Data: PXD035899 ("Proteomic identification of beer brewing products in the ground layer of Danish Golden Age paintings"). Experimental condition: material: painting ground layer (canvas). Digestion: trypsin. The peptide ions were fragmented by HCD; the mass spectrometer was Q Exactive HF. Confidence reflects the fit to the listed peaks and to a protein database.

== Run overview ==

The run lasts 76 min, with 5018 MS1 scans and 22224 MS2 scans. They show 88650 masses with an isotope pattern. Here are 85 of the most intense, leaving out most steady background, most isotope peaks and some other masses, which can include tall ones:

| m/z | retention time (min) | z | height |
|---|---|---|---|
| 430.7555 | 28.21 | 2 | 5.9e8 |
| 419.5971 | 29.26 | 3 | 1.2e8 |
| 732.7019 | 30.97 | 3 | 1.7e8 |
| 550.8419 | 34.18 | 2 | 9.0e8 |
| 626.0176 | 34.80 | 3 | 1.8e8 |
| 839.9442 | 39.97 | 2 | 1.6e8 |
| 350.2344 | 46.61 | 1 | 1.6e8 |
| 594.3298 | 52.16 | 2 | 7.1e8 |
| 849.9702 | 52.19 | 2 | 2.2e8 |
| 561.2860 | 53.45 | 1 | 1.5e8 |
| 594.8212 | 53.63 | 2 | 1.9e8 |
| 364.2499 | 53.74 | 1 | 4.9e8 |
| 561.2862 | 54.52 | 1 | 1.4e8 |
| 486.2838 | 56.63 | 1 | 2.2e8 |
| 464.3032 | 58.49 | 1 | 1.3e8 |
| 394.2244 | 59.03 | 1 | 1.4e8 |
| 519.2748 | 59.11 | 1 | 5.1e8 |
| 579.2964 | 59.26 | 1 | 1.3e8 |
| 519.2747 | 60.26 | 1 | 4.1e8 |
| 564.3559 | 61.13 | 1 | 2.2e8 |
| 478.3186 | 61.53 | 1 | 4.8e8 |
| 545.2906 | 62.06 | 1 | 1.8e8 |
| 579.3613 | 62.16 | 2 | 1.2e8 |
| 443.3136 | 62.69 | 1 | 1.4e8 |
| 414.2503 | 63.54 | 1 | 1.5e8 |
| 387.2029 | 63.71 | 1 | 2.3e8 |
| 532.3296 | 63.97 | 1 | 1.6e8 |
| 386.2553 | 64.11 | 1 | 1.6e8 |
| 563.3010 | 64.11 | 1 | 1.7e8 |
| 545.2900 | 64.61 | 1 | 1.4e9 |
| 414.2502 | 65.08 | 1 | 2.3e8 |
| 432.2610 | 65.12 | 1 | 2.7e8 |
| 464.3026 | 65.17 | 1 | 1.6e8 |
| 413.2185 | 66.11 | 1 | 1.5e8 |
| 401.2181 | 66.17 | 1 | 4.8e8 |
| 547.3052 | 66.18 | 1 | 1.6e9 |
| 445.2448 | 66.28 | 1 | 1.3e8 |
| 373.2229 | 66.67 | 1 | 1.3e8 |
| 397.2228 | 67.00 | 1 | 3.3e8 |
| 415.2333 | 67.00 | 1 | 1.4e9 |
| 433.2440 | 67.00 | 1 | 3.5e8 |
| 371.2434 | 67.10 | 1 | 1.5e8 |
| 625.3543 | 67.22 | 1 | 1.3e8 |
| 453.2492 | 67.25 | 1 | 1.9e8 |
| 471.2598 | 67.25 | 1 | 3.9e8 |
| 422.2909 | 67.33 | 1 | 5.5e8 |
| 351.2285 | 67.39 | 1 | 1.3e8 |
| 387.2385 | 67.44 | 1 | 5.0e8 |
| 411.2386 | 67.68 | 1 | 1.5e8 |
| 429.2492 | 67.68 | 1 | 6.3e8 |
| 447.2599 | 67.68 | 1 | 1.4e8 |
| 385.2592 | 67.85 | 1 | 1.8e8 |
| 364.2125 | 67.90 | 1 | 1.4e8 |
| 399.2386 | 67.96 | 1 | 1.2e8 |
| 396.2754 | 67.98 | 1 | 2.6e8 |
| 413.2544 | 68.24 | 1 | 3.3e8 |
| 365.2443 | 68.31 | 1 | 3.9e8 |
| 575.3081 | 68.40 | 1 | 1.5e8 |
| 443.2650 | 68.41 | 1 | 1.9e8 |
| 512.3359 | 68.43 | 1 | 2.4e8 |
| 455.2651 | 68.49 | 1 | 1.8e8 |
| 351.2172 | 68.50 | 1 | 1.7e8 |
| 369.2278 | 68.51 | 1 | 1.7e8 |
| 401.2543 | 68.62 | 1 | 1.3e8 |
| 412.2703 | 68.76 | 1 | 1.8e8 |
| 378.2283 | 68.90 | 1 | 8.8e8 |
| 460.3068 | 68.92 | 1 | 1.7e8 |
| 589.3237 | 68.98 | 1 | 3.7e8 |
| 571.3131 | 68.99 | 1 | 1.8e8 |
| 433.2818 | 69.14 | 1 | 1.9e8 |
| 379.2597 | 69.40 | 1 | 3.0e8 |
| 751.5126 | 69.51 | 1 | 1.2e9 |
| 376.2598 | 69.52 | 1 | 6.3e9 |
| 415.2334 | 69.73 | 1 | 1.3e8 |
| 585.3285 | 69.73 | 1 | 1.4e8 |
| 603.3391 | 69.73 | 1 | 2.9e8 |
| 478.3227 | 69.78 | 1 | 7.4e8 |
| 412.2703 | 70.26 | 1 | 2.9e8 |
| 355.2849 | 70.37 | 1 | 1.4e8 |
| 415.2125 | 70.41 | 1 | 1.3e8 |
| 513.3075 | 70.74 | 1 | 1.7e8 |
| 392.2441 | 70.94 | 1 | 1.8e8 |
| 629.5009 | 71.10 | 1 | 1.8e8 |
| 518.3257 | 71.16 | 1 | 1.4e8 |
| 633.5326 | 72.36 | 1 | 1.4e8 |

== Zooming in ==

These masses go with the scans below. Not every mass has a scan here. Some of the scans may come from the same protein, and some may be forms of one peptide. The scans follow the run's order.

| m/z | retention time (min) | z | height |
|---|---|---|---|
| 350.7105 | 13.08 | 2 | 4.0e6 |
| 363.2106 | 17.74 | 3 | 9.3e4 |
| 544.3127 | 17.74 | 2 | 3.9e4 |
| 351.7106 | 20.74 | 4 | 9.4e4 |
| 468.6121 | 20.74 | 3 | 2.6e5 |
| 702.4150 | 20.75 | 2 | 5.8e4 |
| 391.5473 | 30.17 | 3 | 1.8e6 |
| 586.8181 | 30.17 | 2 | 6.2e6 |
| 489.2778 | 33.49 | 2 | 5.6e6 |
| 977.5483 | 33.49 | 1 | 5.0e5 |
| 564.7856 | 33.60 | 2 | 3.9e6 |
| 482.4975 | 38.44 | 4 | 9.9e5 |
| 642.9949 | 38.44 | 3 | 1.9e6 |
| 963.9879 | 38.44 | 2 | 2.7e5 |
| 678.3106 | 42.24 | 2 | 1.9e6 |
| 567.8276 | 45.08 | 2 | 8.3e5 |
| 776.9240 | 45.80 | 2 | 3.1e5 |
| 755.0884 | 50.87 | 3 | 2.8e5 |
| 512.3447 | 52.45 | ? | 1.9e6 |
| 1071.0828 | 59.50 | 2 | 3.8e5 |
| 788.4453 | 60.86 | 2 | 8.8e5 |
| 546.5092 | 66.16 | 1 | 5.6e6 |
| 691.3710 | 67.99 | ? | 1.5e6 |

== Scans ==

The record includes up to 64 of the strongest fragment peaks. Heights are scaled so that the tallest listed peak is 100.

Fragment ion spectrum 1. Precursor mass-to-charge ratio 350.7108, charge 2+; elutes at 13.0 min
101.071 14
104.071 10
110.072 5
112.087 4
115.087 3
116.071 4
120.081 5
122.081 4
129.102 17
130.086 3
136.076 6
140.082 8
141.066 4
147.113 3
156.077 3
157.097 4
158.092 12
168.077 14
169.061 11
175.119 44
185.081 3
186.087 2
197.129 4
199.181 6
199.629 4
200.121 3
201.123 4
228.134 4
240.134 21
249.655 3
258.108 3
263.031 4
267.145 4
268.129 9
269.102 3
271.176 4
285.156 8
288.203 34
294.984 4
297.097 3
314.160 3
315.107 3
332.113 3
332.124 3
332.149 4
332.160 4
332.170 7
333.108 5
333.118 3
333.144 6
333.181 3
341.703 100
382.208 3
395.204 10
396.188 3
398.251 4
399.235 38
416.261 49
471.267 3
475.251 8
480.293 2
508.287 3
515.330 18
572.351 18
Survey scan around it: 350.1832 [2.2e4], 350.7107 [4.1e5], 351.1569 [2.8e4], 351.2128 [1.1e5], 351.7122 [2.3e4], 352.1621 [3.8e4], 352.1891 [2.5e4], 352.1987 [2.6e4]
Peak annotations: none
Ranking: not identified

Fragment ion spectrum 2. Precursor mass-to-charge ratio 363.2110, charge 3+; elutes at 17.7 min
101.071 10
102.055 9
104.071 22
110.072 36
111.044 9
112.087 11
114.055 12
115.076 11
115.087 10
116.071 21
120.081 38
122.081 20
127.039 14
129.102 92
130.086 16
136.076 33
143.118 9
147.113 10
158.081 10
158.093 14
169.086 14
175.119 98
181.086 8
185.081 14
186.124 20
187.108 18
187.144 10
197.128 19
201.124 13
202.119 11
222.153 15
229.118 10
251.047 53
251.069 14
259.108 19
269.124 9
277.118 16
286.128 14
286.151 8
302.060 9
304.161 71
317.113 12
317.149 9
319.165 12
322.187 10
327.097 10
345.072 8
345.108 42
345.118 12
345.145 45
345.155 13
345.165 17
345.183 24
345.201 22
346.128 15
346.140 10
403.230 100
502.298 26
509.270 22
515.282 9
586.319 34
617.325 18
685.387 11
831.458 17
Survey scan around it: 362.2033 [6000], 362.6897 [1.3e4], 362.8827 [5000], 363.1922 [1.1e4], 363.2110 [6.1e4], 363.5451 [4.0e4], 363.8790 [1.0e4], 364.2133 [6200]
Peak annotations: y1 at 175.119, y2 at 304.161, y3 at 403.230, y3^2+ at 202.119, y4 at 502.298, y5 at 617.325, y7 at 831.458, b6 at 586.319, b7 at 685.387, y1-17 at 158.093, y2-18 at 286.151, b3-18^2+ at 120.081, a2 at 101.071, immonium E at 102.055, immonium R-17 at 112.087
Ranking:
- AGKTLDVVER (secure)
Protein: Triosephosphate isomerase (TPI1, P00942, Saccharomyces cerevisiae)

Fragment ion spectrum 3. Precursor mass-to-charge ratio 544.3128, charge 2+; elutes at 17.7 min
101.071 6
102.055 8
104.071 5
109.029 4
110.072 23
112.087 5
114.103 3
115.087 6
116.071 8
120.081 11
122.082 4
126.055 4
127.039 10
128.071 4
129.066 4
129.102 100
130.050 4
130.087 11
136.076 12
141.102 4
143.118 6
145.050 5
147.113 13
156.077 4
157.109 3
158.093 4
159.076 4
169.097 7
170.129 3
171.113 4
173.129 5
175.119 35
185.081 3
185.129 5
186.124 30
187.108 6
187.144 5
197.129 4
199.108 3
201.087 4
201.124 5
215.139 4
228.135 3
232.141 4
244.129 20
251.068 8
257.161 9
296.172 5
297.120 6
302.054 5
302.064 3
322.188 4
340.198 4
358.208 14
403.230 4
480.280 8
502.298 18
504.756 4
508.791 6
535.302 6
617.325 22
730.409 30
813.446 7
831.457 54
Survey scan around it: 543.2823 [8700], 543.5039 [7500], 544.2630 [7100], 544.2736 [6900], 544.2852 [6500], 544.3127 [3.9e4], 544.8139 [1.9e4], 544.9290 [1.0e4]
The same neutral mass as scan 2, in a different charge state and at about the same time. Shared peaks include that scan's y1, y3, y4, y5 and y7.
Peak annotations: y1 at 175.119, y3 at 403.230, y4 at 502.298, y5 at 617.325, y6 at 730.409, y7 at 831.457, y8^2+ at 480.280, y9^2+ at 508.791, b2 at 129.066, b3 at 257.161, b4 at 358.208, y1-18 at 157.109, y1-17 at 158.093, y7-18 at 813.446, b4-18 at 340.198, a2 at 101.071, precursor-18^2+ at 535.302, immonium E at 102.055, immonium R-17 at 112.087
Ranking:
- AGKTLDVVER (secure)
Protein: Triosephosphate isomerase (TPI1, P00942, Saccharomyces cerevisiae)

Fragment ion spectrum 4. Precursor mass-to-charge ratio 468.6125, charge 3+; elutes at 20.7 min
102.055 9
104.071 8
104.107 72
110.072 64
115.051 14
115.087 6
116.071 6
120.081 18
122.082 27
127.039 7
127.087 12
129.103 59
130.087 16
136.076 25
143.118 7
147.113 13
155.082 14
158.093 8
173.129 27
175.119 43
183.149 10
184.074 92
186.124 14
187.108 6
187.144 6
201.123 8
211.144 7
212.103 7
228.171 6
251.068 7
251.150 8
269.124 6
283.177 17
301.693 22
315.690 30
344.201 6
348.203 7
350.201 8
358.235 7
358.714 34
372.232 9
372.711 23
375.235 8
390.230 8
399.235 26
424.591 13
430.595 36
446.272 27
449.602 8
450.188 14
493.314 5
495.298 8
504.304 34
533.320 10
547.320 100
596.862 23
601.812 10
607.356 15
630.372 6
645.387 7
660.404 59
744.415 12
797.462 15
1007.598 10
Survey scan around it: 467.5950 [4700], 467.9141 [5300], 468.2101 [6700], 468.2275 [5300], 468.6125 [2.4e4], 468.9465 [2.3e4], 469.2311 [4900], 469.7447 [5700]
Peak annotations: y1 at 175.119, y3 at 375.235, y4 at 446.272, y5 at 547.320, y6 at 660.404, y7 at 797.462, y7^2+ at 399.235, y9 at 1007.598, y9^2+ at 504.304, y11^2+ at 596.862, y12^2+ at 645.387, y12^3+ at 430.595, y13^3+ at 449.602, b2 at 115.051, b3 at 212.103, b4 at 269.124, b7 at 607.356, b8 at 744.415, b8^2+ at 372.711, y1-17 at 158.093, y7-18^2+ at 390.230, y9-18^2+ at 495.298, int(GP-28) at 127.087, int(GP) at 155.082, int(TV-28) at 173.129, int(PL-28) at 183.149, int(GK) at 186.124, int(TV) at 201.123, int(PL) at 211.144, int(LH) at 251.150, int(PGK) at 283.177, int(PLH) at 348.203, int(PGKPL) at 493.314, int(PGKPLH) at 630.372, immonium H at 110.072
Ranking:
- GGPGKPLHLTATVR (secure)
Protein: Xylanase inhibitor protein 1 (XIPI, Q8L5C6, Triticum aestivum)

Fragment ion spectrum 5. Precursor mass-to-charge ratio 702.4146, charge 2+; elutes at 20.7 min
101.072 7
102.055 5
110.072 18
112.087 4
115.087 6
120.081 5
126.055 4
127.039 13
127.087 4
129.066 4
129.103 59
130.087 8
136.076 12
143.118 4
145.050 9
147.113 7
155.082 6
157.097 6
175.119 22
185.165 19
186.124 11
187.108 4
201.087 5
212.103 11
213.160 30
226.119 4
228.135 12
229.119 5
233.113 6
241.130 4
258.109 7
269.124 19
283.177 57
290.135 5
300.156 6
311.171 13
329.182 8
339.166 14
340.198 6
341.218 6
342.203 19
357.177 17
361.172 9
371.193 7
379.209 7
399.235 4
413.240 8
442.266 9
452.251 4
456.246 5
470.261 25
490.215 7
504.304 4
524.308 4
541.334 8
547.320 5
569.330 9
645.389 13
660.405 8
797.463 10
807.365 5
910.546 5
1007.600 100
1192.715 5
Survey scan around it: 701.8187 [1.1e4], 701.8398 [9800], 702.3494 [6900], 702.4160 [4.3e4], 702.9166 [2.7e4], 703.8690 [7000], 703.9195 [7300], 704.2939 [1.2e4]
Same neutral mass as scan 4, at another charge and at about the same time. Shared peaks include scan 4's y1, y5, y6, y7, y7^2+, y9, y9^2+ and y12^2+.
Peak annotations: y1 at 175.119, y5 at 547.320, y6 at 660.405, y7 at 797.463, y7^2+ at 399.235, y8 at 910.546, y9 at 1007.600, y9^2+ at 504.304, y11 at 1192.715, y12^2+ at 645.389, b3 at 212.103, b4 at 269.124, b5-18 at 379.209, a4 at 241.130, int(PGK) at 283.177, int(GPGK) at 340.198, immonium H at 110.072, immonium R-17 at 112.087
Ranking:
- GGPGKPLHLTATVR (secure)
Protein: Xylanase inhibitor protein 1 (XIPI, Q8L5C6, Triticum aestivum)

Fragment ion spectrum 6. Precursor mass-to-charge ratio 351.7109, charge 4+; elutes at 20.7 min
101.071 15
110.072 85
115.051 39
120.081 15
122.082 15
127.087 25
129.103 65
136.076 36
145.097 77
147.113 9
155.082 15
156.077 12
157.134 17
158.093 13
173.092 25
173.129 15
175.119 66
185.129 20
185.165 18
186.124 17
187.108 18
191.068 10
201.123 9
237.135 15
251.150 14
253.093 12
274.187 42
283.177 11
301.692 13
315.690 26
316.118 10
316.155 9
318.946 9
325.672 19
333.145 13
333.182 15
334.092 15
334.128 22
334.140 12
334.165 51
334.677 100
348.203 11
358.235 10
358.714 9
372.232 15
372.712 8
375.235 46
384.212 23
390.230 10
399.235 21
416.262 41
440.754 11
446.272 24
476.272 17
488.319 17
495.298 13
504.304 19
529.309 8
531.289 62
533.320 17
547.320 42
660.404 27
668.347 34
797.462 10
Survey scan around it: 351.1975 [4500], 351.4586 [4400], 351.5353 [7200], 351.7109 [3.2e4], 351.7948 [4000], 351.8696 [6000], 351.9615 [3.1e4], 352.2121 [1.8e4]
Same neutral mass as scan 5, in a different charge state and at about the same time. The peaks in common include that scan's y1, y5, y6, y7, y7^2+ and y9^2+.
Peak annotations: y1 at 175.119, y2 at 274.187, y3 at 375.235, y4 at 446.272, y5 at 547.320, y6 at 660.404, y7 at 797.462, y7^2+ at 399.235, y9^2+ at 504.304, b2 at 115.051, b8^2+ at 372.712, y1-17 at 158.093, y5-18 at 529.309, y7-18^2+ at 390.230, y9-18^2+ at 495.298, int(PGK) at 283.177, int(PLH) at 348.203, immonium H at 110.072
Ranking:
- GGPGKPLHLTATVR (secure)
Protein: Xylanase inhibitor protein 1 (XIPI, Q8L5C6, Triticum aestivum)

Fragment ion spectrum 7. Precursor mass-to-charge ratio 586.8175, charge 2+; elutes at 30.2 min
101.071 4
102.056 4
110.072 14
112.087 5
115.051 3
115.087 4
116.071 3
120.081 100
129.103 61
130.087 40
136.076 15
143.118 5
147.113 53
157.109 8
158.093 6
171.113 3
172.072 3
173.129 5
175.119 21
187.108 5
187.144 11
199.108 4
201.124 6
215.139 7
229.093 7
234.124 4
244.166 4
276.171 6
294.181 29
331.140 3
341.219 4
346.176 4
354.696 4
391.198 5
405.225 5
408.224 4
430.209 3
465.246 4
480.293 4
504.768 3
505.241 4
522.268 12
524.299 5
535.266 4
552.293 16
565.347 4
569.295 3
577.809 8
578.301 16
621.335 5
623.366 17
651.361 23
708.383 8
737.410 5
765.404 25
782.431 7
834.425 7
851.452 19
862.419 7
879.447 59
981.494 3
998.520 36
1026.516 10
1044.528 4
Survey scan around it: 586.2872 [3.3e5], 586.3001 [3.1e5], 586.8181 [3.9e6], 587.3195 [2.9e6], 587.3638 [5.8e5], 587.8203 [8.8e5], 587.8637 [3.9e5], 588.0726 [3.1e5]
Peak annotations: y1 at 147.113, y2 at 294.181, y3 at 408.224, y4 at 465.246, y5 at 522.268, y6 at 621.335, b3 at 405.225, b4 at 552.293, b5 at 651.361, b6 at 708.383, b6^2+ at 354.696, b7 at 765.404, b8 at 879.447, b9 at 1026.516, y1-18 at 129.103, y1-17 at 130.087, y2-18 at 276.171, y3-17 at 391.198, y5-17 at 505.241, b4-17 at 535.266, b8-17 at 862.419, a4 at 524.299, a5 at 623.366, a7 at 737.410, a8 at 851.452, a9 at 998.520, precursor-18^2+ at 577.809, precursor-17^2+ at 578.301, int(GG) at 115.051, int(GN) at 172.072, int(GGN) at 229.093, immonium R-17 at 112.087, immonium F at 120.081
Ranking:
- RTFFVGGNFK (secure)
Protein: Triosephosphate isomerase (TPI1, P00942, Saccharomyces cerevisiae)

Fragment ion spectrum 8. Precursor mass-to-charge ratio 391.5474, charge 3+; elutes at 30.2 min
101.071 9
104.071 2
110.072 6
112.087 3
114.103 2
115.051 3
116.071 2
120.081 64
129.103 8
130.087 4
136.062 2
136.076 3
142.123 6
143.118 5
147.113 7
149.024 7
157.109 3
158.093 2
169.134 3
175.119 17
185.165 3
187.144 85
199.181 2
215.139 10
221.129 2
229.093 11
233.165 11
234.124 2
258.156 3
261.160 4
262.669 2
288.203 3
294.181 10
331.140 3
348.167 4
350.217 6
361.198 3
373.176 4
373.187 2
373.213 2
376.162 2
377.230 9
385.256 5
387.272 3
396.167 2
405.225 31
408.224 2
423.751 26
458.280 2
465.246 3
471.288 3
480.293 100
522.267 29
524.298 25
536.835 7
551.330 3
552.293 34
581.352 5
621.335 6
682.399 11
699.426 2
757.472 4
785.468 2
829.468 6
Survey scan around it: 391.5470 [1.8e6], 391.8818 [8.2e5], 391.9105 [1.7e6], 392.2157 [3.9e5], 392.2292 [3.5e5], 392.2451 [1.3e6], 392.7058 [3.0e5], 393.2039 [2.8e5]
Same neutral mass as scan 7, at another charge and at about the same time. Shared peaks include that scan's b3, b4, y1, y2, y3, y4, y5 and y6.
Peak annotations: y1 at 147.113, y2 at 294.181, y3 at 408.224, y4 at 465.246, y5 at 522.267, y6 at 621.335, b2 at 258.156, b3 at 405.225, b4 at 552.293, y1-18 at 129.103, y1-17 at 130.087, a3 at 377.230, a4 at 524.298, int(GGN) at 229.093, int(GGNF) at 376.162, immonium R-17 at 112.087, immonium F at 120.081
Ranking:
- RTFFVGGNFK (secure)
Protein: Triosephosphate isomerase (TPI1, P00942, Saccharomyces cerevisiae)

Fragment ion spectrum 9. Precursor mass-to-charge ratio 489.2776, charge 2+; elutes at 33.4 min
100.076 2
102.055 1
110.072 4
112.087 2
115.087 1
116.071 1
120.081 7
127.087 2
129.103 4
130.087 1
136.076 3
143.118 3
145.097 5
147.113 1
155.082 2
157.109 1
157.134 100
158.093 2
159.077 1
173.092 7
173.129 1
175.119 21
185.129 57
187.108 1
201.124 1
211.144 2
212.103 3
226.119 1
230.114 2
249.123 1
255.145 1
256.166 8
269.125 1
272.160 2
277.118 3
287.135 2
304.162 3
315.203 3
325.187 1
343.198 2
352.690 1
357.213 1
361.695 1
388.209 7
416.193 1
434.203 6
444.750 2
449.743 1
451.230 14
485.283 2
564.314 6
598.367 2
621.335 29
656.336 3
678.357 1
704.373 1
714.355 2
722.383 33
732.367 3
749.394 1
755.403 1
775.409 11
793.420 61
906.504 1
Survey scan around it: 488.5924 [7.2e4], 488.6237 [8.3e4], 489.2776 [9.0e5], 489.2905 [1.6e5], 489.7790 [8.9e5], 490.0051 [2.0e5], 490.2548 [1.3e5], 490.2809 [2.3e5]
Peak annotations: y1 at 175.119, y2 at 304.162, y3 at 451.230, y4 at 564.314, y5 at 621.335, y6 at 722.383, y6^2+ at 361.695, y7 at 793.420, y8 at 906.504, b2 at 185.129, b3 at 256.166, b4 at 357.213, y1-18 at 157.109, y1-17 at 158.093, y2-17 at 287.135, y3-17 at 434.203, y6-18 at 704.373, y6-18^2+ at 352.690, y7-18 at 775.409, y7-18^2+ at 388.209, y8-18^2+ at 444.750, a2 at 157.134, int(AT-28) at 145.097, int(AT-18) at 155.082, int(TG) at 159.077, int(AT) at 173.092, int(ATG-18) at 212.103, int(ATG) at 230.114, int(FE-28) at 249.123, int(TGI) at 272.160, int(FE) at 277.118, int(LATG) at 343.198, immonium E at 102.055, immonium R-17 at 112.087, immonium F at 120.081
Ranking:
- ALATGIFER (secure)
Protein: Xylanase inhibitor protein 1 (XIPI, Q8L5C6, Triticum aestivum)

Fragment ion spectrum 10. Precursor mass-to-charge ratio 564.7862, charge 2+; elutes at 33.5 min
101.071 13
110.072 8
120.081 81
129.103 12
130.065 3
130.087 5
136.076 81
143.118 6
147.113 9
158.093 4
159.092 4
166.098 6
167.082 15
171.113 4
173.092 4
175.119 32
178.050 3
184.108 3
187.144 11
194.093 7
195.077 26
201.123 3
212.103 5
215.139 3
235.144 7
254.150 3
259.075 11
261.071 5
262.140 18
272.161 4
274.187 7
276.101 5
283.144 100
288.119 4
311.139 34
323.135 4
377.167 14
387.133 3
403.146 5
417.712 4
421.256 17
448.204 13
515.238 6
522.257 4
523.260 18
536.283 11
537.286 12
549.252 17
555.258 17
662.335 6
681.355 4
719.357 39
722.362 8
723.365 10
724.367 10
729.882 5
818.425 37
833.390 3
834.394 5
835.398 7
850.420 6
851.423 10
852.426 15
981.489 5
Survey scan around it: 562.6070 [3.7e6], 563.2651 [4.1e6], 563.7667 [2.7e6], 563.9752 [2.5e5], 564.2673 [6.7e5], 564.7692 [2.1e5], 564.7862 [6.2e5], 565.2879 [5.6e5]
Peak annotations: y1 at 147.113, y2 at 262.140, y3 at 377.167, y4 at 448.204, y5 at 549.252, y6 at 662.335, y7 at 719.357, y8 at 818.425, y9 at 981.489, b2 at 311.139, b6 at 681.355, y1-18 at 129.103, y1-17 at 130.087, a2 at 283.144, int(GL-28) at 143.118, int(GL) at 171.113, int(TA) at 173.092, int(LT-28) at 187.144, int(LT) at 215.139, int(GLT-18) at 254.150, int(GLT) at 272.161, int(TAD) at 288.119, int(TADD) at 403.146, immonium F at 120.081, immonium Y at 136.076
Ranking:
- FYVGLTADDK (secure)
Protein: Xylanase inhibitor protein 1 (XIPI, Q8L5C6, Triticum aestivum)
Likely co-fragmented peptide: QM[Oxidation]QWDFVR (2+), giving y1 at 175.119, y2 at 274.187, b2 at 276.101, y3 at 421.256, y4 at 536.283, y5 at 722.362, y6 at 850.420

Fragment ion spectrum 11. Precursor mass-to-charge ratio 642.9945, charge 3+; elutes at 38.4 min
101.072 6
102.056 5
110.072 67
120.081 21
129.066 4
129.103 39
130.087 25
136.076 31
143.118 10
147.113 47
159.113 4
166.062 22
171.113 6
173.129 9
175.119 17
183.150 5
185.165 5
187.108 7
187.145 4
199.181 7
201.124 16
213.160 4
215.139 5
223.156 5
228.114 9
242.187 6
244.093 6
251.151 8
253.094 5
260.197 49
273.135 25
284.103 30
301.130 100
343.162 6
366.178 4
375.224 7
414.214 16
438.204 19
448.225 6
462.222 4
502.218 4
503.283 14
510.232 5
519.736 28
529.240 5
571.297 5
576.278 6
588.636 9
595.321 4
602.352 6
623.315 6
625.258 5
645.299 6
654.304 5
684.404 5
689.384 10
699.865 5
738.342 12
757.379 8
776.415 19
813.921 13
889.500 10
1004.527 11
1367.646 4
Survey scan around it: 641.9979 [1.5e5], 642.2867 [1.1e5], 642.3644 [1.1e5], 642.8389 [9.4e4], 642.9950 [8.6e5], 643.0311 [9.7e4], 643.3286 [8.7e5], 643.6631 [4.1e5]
Peak annotations: y1 at 147.113, y2 at 260.197, y3 at 375.224, y5 at 503.283, y6 at 602.352, y7 at 689.384, y8 at 776.415, y9 at 889.500, y10 at 1004.527, y11^2+ at 571.297, y14^2+ at 699.865, y15^2+ at 757.379, y16^2+ at 813.921, y17^3+ at 588.636, b2 at 301.130, b3 at 414.214, b4 at 529.240, b8^2+ at 462.222, b9^2+ at 519.736, b10^2+ at 576.278, y1-18 at 129.103, y1-17 at 130.087, y2-18 at 242.187, b12-18^2+ at 654.304, a2 at 273.135, int(GA-28) at 101.072, int(GA) at 129.066, int(SV-28) at 159.113, int(LS-28) at 173.129, int(SV) at 187.108, int(LS) at 201.124, int(HL-28) at 223.156, int(GAD) at 244.093, int(HL) at 251.151, int(HD) at 253.094, int(VGAD) at 343.162, int(HLD) at 366.178, immonium H at 110.072, immonium Y at 136.076
Ranking:
- YHLDLSGHDLSSVGADIK (secure)
Protein: Xylanase inhibitor protein 1 (XIPI, Q8L5C6, Triticum aestivum)

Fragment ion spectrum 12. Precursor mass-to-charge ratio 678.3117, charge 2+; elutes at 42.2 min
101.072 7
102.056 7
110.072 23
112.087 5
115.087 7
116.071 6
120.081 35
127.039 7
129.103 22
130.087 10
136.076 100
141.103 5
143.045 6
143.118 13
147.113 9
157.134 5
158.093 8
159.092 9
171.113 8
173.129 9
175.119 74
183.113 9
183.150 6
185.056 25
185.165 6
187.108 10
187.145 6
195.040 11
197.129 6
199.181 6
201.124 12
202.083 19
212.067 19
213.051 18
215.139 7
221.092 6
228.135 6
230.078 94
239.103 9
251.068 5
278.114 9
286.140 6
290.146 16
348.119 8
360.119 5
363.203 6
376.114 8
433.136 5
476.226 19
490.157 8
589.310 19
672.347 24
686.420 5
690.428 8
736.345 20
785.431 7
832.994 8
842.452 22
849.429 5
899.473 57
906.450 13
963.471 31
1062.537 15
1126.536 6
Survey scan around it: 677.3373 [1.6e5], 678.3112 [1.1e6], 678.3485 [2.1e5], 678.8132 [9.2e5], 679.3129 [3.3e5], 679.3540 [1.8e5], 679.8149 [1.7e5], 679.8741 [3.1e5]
Peak annotations: y1 at 175.119, y2 at 290.146, y3 at 476.226, y4 at 589.310, y5 at 736.345, y6 at 849.429, y7 at 906.450, y8 at 963.471, y9 at 1126.536, b2 at 230.078, y1-17 at 158.093, y5-64 at 672.347, y6-64 at 785.431, y7-64 at 842.452, y8-64 at 899.473, y9-64 at 1062.537, b2-18 at 212.067, b2-17 at 213.051, b3-17 at 376.114, b4-17 at 433.136, b5-17 at 490.157, a2 at 202.083, int(GI-28) at 143.118, int(GI) at 171.113, int(YG) at 221.092, int(GGI) at 228.135, int(NY) at 278.114, immonium R-17 at 112.087, immonium Y at 136.076, immonium W at 159.092
Ranking:
- DNYGGIM[Oxidation]LWDR (secure)
Protein: Xylanase inhibitor protein 1 (XIPI, Q8L5C6, Triticum aestivum)

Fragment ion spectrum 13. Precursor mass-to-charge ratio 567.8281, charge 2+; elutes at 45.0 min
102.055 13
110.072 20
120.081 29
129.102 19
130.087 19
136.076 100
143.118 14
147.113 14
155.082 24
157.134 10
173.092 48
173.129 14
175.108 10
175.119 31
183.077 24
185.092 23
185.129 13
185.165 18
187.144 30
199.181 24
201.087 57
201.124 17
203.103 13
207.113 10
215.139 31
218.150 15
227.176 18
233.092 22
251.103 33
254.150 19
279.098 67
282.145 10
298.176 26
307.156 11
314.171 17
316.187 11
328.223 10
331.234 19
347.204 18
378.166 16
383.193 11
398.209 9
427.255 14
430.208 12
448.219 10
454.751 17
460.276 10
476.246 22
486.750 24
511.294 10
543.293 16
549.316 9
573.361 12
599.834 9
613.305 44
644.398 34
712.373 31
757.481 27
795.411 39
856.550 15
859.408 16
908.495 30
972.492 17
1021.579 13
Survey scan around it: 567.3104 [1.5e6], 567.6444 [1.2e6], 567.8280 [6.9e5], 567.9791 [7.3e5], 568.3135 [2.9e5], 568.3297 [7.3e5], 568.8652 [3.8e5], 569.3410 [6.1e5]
Peak annotations: y1 at 147.113, y2 at 218.150, y3 at 331.234, y4 at 460.276, y5 at 573.361, y6 at 644.398, y7 at 757.481, y8 at 856.550, b2 at 279.098, b3 at 378.166, y1-18 at 129.102, y1-17 at 130.087, y2-17 at 201.124, a2 at 251.103, int(ALE) at 314.171, int(LALE) at 427.255, immonium E at 102.055, immonium Y at 136.076
Ranking:
- YDVLALELAK (favoured)
- YDVLAIELAK (outside chance)
Protein: Xylanase inhibitor protein 1 (XIPI, Q8L5C6, Triticum aestivum)
Likely co-fragmented peptide: EAVTTLLLM[Oxidation]VHEATR (3+), giving y1 at 175.119, b2 at 201.087, y3 at 347.204, y4 at 476.246, y5 at 613.305, y6 at 712.373, y7 at 859.408, y8 at 972.492

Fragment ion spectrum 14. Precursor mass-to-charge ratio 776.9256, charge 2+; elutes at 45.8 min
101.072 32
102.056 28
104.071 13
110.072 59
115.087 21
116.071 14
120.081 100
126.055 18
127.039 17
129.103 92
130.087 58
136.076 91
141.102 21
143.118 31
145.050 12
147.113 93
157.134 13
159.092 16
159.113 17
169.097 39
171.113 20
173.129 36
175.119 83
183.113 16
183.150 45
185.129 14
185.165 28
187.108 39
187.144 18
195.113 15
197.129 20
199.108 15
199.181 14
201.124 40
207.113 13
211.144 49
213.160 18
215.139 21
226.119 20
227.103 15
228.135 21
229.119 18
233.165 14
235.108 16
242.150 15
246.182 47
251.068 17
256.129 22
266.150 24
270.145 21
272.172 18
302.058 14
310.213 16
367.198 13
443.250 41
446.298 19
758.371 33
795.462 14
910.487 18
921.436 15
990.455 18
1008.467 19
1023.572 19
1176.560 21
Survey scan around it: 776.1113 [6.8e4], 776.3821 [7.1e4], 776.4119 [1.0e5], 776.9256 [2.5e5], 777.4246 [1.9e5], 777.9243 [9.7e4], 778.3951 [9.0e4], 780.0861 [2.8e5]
Peak annotations: y1 at 147.113, y2 at 246.182, y4 at 446.298, y7 at 795.462, y8 at 910.487, y9 at 1023.572, b2 at 195.113, b3 at 266.150, b4 at 367.198, b7 at 758.371, b8 at 921.436, b9 at 1008.467, y1-18 at 129.103, y1-17 at 130.087, b9-18 at 990.455, b11-18 at 1176.560, int(PAT) at 270.145, immonium Y at 136.076
Ranking:
- PPATYLDYSVSLVK (secure)
Protein: Triosephosphate isomerase (TPI1, P00942, Saccharomyces cerevisiae)

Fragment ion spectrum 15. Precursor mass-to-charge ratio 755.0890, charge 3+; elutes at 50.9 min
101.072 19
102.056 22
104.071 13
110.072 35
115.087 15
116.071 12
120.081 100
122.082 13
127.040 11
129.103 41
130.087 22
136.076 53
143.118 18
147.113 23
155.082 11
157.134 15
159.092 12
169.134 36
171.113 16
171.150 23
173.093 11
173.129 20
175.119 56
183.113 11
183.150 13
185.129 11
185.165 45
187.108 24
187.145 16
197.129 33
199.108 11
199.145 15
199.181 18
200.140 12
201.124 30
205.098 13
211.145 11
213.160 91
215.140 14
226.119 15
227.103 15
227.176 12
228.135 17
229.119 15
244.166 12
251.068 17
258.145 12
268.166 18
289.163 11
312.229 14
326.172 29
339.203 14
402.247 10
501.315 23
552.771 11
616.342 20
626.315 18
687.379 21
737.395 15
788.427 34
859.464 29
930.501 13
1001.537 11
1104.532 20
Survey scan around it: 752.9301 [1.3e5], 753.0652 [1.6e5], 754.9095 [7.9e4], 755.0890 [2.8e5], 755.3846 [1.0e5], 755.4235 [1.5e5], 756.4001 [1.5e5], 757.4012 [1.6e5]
Peak annotations: y1 at 175.119, y2 at 289.163, y3 at 402.247, y4 at 501.315, y5 at 616.342, y6 at 687.379, y7 at 788.427, y8 at 859.464, y9 at 930.501, y10 at 1001.537, b2 at 213.160, b3 at 312.229, a2 at 185.165, int(PVA) at 268.166, int(EPV) at 326.172, int(PVAA) at 339.203, immonium E at 102.056
Ranking:
- VLVPVAAGTEPVEAAATADVLNR (secure)
Protein: BHLH domain-containing protein (TRAES_3BF011300020CFD_c1, A0A077RR46, Triticum aestivum)

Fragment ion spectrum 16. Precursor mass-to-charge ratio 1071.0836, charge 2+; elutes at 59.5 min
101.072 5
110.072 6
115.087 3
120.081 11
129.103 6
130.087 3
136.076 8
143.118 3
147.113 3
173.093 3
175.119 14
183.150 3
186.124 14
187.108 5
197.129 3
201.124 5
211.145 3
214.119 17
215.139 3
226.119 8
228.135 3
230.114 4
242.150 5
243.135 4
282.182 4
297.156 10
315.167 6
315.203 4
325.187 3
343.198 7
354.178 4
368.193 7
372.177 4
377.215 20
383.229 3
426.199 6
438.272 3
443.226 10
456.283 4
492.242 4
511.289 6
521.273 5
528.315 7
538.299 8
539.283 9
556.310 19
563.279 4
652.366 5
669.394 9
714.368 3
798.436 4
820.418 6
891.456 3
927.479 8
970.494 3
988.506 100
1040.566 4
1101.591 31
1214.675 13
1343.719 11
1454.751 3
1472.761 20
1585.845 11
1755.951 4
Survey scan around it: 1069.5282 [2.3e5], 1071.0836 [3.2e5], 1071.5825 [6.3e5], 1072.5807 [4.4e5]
Peak annotations: y1 at 175.119, y3 at 377.215, y4 at 492.242, y5 at 563.279, y8 at 820.418, y9 at 891.456, y10 at 988.506, y11 at 1101.591, y12 at 1214.675, y13 at 1343.719, y14 at 1472.761, y15 at 1585.845, y17 at 1755.951, b2 at 214.119, b3 at 315.167, b5 at 443.226, b6 at 556.310, b7 at 669.394, b8 at 798.436, b9 at 927.479, b10 at 1040.566, y10-18 at 970.494, y14-18 at 1454.751, b3-18 at 297.156, b4-18 at 368.193, b5-17 at 426.199, b6-18 at 538.299, b6-17 at 539.283, b7-17 at 652.366, a2 at 186.124, a6 at 528.315, int(TA) at 173.093, int(LP-28) at 183.150, int(VT) at 201.124, int(LP) at 211.145, int(IE-28) at 215.139, int(PAG) at 226.119, int(TAG) at 230.114, int(AGL) at 242.150, int(IE) at 243.135, int(LPA) at 282.182, int(TAGL) at 343.198, int(IEE) at 372.177
Ranking:
- NVTAGLIEEILPAGSIADTTR (secure)
Protein: Serpin domain-containing protein (LOC123452971, A0A8I6Y435, Hordeum vulgare)

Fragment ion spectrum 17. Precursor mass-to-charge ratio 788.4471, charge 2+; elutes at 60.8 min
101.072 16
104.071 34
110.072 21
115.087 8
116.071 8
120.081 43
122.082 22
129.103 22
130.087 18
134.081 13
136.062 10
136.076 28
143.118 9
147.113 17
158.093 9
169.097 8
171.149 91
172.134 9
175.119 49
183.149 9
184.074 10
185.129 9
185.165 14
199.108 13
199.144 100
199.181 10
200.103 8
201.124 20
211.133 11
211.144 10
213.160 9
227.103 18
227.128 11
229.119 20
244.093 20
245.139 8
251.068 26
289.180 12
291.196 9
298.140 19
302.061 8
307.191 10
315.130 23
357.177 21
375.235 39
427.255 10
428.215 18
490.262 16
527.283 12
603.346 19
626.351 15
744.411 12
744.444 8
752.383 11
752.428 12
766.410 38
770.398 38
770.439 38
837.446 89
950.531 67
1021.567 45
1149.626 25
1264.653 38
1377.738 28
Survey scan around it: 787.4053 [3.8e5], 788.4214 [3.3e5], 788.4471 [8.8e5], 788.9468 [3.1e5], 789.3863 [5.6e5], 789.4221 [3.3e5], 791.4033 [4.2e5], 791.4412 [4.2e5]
Peak annotations: y1 at 175.119, y3 at 375.235, y4 at 490.262, y5 at 603.346, y6 at 766.410, y7 at 837.446, y8 at 950.531, y9 at 1021.567, y10 at 1149.626, y11 at 1264.653, y12 at 1377.738, b2 at 199.144, b4 at 427.255, b6 at 626.351, y1-17 at 158.093, a2 at 171.149, int(AI) at 185.129, int(VI-28) at 185.165, int(QA) at 200.103, int(SL) at 201.124, int(VI) at 213.160, int(ID) at 229.119, int(DQ) at 244.093, int(DQA) at 315.130, int(IDQ) at 357.177, int(IDQA) at 428.215, immonium Q at 101.072, immonium Y at 136.076
Ranking:
- VVIDQAIAYLDSLR (secure)
Protein: Acid phosphatase (LOC123168471, A0A3B6TJ74, Triticum aestivum)

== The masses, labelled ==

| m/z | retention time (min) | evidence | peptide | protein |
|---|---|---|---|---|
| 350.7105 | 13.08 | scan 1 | unassigned | - |
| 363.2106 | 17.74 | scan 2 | AGKTLDVVER | TPI1 |
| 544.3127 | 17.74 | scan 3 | AGKTLDVVER | TPI1 |
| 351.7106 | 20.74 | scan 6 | GGPGKPLHLTATVR | XIPI |
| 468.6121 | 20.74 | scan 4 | GGPGKPLHLTATVR | XIPI |
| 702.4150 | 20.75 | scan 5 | GGPGKPLHLTATVR | XIPI |
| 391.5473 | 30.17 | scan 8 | RTFFVGGNFK | TPI1 |
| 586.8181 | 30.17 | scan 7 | RTFFVGGNFK | TPI1 |
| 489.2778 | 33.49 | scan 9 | ALATGIFER | XIPI |
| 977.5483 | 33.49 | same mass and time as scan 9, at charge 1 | ALATGIFER | XIPI |
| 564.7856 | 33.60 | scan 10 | FYVGLTADDK | XIPI |
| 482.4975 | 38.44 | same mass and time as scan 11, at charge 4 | YHLDLSGHDLSSVGADIK | XIPI |
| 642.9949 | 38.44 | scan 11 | YHLDLSGHDLSSVGADIK | XIPI |
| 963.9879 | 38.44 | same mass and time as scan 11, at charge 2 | YHLDLSGHDLSSVGADIK | XIPI |
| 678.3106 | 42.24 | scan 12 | DNYGGIM[Oxidation]LWDR | XIPI |
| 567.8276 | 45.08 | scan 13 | YDVLALELAK (I or L uncertain) | XIPI |
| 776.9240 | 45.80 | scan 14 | PPATYLDYSVSLVK | TPI1 |
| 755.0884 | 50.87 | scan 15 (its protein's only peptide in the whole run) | VLVPVAAGTEPVEAAATADVLNR | BHLH domain-containing protein (A0A077RR46) (rests on one peptide) |
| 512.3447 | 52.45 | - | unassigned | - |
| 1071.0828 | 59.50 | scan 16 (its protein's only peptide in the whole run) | NVTAGLIEEILPAGSIADTTR | Serpin domain-containing protein (A0A8I6Y435) (rests on one peptide) |
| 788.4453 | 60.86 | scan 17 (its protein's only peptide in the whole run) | VVIDQAIAYLDSLR | Acid phosphatase (A0A3B6TJ74) (rests on one peptide) |
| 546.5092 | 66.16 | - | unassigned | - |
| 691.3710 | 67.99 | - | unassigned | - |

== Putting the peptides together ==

- Scans 2, 3, 7, 8 and 14: 3 peptides of Triosephosphate isomerase (TPI1, P00942, Saccharomyces cerevisiae). These scans cover residues 3-12, 42-55 and 136-145 of its 248 residues.
- Scans 4, 5, 6, 9, 10, 11, 12 and 13: 6 peptides of Xylanase inhibitor protein 1 (XIPI, Q8L5C6, Triticum aestivum). These scans cover residues 77-94, 166-175, 180-193, 205-213, 247-256 and 278-288 of its 304 residues.